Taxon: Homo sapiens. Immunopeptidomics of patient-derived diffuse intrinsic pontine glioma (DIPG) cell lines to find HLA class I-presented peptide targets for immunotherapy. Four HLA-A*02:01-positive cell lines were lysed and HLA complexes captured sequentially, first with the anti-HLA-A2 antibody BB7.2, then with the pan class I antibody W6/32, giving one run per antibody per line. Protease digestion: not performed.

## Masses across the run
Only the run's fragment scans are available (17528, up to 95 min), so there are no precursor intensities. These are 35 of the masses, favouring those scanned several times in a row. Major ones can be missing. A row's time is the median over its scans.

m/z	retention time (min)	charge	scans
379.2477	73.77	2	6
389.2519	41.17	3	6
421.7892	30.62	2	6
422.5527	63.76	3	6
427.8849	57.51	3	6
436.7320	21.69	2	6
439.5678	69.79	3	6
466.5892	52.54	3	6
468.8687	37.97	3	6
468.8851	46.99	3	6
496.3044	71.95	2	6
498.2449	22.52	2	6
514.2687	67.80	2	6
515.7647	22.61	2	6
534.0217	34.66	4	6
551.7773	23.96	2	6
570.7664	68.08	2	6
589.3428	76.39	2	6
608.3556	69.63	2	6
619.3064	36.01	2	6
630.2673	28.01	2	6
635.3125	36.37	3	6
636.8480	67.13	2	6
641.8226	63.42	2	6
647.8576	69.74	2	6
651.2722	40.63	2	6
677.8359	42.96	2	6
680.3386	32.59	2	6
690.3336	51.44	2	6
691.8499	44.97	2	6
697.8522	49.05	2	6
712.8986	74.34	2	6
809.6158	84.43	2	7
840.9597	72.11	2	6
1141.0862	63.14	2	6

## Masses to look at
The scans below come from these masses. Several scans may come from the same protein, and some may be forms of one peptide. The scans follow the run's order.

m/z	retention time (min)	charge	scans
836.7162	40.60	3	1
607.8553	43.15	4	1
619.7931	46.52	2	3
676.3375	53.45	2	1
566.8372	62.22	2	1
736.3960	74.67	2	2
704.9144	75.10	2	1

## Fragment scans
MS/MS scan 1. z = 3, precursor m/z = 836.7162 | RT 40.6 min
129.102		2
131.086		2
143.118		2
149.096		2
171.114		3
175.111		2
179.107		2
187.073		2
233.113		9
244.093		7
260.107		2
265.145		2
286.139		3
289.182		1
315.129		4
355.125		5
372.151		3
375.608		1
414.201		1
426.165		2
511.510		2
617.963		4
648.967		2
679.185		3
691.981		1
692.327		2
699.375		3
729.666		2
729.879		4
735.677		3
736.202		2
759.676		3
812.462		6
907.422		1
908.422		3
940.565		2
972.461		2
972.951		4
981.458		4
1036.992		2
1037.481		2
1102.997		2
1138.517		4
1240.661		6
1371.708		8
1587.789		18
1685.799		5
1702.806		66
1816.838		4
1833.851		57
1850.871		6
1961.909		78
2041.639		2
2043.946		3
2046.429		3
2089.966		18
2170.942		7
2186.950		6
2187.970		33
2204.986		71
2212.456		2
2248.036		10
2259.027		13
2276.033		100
Candidate peptides:
#1 (+42.01)-SDRKAVIKNADMSEDMQQDAVD (confident)
Labelled peaks: b20 = 2276.03, b17 = 1961.91, b19 = 2204.99, b15 = 1702.81, b16 = 1833.85, b19-NH3 = 2187.97, b18 = 2089.97, b14 = 1587.79, a20 = 2248.04, y2 = 233.11, b12 = 1371.71, int(QD) = 244.09, b11 = 1240.66, b7 = 812.46, b16-NH3 = 1816.84, b17-NH3++ = 972.95, b20++ = 1138.52, int(QDA) = 315.13, b17++ = 981.46, b13++ = 729.88, b16-H2O++ = 908.42, int(AV) = 171.11, int(QQD) = 372.15, b6 = 699.38, y3-H2O = 286.14, b19++ = 1103.00, b17-H2O++ = 972.46, b8 = 940.57, int(MQ) = 260.11, int(AV-CO) = 143.12, int(AD) = 187.07, int(QDAV) = 414.20

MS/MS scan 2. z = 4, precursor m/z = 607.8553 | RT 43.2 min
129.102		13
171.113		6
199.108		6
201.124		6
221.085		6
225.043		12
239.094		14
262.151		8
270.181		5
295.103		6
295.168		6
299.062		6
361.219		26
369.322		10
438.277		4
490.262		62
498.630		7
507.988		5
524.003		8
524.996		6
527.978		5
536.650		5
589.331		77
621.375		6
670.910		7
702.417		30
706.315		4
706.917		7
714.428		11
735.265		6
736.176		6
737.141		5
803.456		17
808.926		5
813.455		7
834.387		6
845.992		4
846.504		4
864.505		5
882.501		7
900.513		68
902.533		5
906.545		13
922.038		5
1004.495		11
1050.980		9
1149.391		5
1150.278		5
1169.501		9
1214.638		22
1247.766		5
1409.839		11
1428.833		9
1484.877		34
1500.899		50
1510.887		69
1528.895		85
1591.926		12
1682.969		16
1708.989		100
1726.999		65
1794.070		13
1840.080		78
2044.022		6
Candidate peptides:
#1 IVRYTRKVPQVSTPTLVEVSR (confident)
Labelled peaks: b15-H2O = 1708.99, b13 = 1528.90, b16 = 1840.08, y5 = 589.33, b13-H2O = 1510.89, y8 = 900.51, b15 = 1727.00, y4 = 490.26, a13 = 1500.90, y6 = 702.42, y3 = 361.22, y7 = 803.46, b12-H2O = 1409.84, b12++ = 714.43, y2 = 262.15, b11++ = 670.91, y8-H2O = 882.50, int(TP) = 199.11, int(TP-CO) = 171.11, b10++ = 621.38, y5++ = 295.17

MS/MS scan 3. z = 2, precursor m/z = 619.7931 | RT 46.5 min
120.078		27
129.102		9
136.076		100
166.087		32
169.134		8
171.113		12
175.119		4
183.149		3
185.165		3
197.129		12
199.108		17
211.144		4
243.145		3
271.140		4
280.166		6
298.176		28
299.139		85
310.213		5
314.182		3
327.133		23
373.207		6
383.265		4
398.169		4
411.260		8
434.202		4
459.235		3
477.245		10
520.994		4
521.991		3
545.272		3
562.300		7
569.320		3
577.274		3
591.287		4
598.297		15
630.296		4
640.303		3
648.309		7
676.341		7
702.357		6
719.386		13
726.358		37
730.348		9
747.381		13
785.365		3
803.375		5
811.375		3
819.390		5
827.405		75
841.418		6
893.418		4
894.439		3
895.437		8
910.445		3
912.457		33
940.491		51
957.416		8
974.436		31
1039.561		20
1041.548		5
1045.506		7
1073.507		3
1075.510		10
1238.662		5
Candidate peptides:
#1 YYANKYNGVF (confident)
Labelled peaks: Y immonium = 136.08, a2 = 299.14, y8 = 912.46, y1 = 166.09, b8 = 974.44, b2 = 327.13, y9 = 1075.51, int(YANK) = 477.25, b8-NH3 = 957.42, y8-NH3 = 895.44, a9 = 1045.51, y7 = 841.42, b6 = 803.38, int(NGV) = 271.14, b3 = 398.17, int(YNGV) = 434.20, b9 = 1073.51, int(ANK) = 314.18, b6-H2O = 785.37, int(NK) = 243.15, b5 = 640.30

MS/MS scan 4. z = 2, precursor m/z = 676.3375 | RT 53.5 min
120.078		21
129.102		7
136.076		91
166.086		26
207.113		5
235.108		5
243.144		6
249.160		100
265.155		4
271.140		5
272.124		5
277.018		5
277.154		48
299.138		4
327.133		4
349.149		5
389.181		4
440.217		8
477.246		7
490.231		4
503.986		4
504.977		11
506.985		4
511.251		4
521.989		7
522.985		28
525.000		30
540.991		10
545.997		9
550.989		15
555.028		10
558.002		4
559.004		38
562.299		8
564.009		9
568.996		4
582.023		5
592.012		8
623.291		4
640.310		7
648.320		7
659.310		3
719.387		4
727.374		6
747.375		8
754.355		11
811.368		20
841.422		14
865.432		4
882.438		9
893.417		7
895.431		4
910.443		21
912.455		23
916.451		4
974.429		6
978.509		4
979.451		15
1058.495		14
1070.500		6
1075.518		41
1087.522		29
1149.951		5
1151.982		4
Against scan 3, the neutral mass is about 113.09 Da heavier. The peaks in common include that scan's y1, y7, y8 and y9. Moved by the same mass: scan 3's b2 to 440.22 (b3 here), b3 to 511.25 (b4 here), b6 to 916.45 (b7 here), b8 to 1087.52 (b9 here).
Candidate peptides:
#1 LYYANKYNGVF (confident)
Labelled peaks: a2 = 249.16, Y immonium = 136.08, b2 = 277.15, y9 = 1075.52, b9 = 1087.52, y1 = 166.09, y8 = 912.46, y7 = 841.42, y9-NH3 = 1058.50, b3 = 440.22, int(YANK) = 477.25, int(NK) = 243.14, y6 = 727.37, b9-NH3 = 1070.50, int(YA) = 235.11, int(NGV) = 271.14, int(YAN) = 349.15, int(YA-CO) = 207.11, int(YY-CO) = 299.14, y8-NH3 = 895.43, y2 = 265.16, int(YY) = 327.13, b7 = 916.45, b4 = 511.25

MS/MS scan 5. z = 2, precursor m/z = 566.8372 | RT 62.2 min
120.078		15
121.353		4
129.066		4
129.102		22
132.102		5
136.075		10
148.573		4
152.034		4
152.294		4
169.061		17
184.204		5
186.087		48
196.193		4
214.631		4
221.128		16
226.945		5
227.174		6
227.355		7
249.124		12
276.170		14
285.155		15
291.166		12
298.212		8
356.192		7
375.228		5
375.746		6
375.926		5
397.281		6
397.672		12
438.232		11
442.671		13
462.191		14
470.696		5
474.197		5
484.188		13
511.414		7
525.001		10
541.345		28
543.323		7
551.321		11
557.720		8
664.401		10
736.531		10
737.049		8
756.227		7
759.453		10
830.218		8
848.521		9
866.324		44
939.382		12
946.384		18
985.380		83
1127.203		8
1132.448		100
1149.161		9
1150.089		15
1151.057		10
Candidate peptides:
#1 GQVAILLFKSG (confident)
Labelled peaks: b2 = 186.09, b2-NH3 = 169.06, b3 = 285.16, y3 = 291.17, y4 = 438.23, y5 = 551.32, y6 = 664.40, y8 = 848.52, b4 = 356.19

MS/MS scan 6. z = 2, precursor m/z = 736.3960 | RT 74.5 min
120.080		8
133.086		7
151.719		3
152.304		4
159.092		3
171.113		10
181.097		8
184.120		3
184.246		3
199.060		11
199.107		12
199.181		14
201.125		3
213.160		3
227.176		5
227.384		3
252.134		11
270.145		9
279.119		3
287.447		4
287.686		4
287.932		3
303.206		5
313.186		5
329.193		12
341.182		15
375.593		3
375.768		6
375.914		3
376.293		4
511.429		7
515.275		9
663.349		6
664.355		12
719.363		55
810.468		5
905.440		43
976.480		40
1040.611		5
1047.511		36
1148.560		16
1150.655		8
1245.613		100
Candidate peptides:
#1 LLPTAAWGFWPRG (confident)
Labelled peaks: y11 = 1245.61, y6 = 719.36, y7 = 905.44, y8 = 976.48, y9 = 1047.51, y10 = 1148.56, int(PTAA) = 341.18, a2 = 199.18, y3 = 329.19, int(PT) = 199.11, int(PTA-H2O) = 252.13, int(PT-CO) = 171.11, int(PTA) = 270.15, y4 = 515.28, F immonium = 120.08, int(PT-H2O) = 181.10, b2 = 227.18, W immonium = 159.09

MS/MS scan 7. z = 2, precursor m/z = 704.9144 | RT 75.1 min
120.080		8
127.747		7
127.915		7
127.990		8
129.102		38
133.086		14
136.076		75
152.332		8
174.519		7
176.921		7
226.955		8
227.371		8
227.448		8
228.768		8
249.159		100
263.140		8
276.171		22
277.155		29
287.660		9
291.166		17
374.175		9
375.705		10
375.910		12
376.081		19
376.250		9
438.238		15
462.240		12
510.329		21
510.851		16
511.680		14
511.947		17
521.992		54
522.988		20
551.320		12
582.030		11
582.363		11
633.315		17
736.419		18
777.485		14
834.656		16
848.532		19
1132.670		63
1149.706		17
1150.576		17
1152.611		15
Against scan 5, the neutral mass is about 276.15 Da heavier. Shared peaks include scan 5's y3, y4, y5 and y8. Shifted by that mass: that scan's b2 to 462.24 (b4 here).
Candidate peptides:
#1 YLGQVAILLFKSG (confident)
Labelled peaks: a2 = 249.16, Y immonium = 136.08, y11 = 1132.67, b2 = 277.16, int(FK) = 276.17, y8 = 848.53, y3 = 291.17, y4 = 438.24, y7 = 777.49, b4 = 462.24, y5 = 551.32, F immonium = 120.08

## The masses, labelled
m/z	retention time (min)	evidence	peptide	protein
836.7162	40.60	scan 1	(+42.01)-SDRKAVIKNADMSEDMQQDAVD	DYNLL2
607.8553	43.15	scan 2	IVRYTRKVPQVSTPTLVEVSR	ALB of Bos taurus, a contaminant
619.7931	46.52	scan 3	YYANKYNGVF	ALB of Bos taurus, a contaminant
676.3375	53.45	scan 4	LYYANKYNGVF	ALB of Bos taurus, a contaminant
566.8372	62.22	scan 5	GQVAILLFKSG	DYNLL2 (or a close relative)
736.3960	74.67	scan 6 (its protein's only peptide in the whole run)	LLPTAAWGFWPRG	TMEM19 (rests on one peptide)
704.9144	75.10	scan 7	YLGQVAILLFKSG	DYNLL2 (or a close relative)

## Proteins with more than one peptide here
- Scans 1, 5 and 7: 3 peptides of Dynein light chain 2, cytoplasmic (DYNLL2, Q96FJ2). These scans cover residues 2-23 and 77-89 of its 89 residues. 2 of the peptides could also come from a close relative.
- Scans 2, 3 and 4: 3 peptides of Albumin (ALB, P02769, Bos taurus), a common contaminant. These scans cover residues 178-188 and 431-451 of its 607 residues.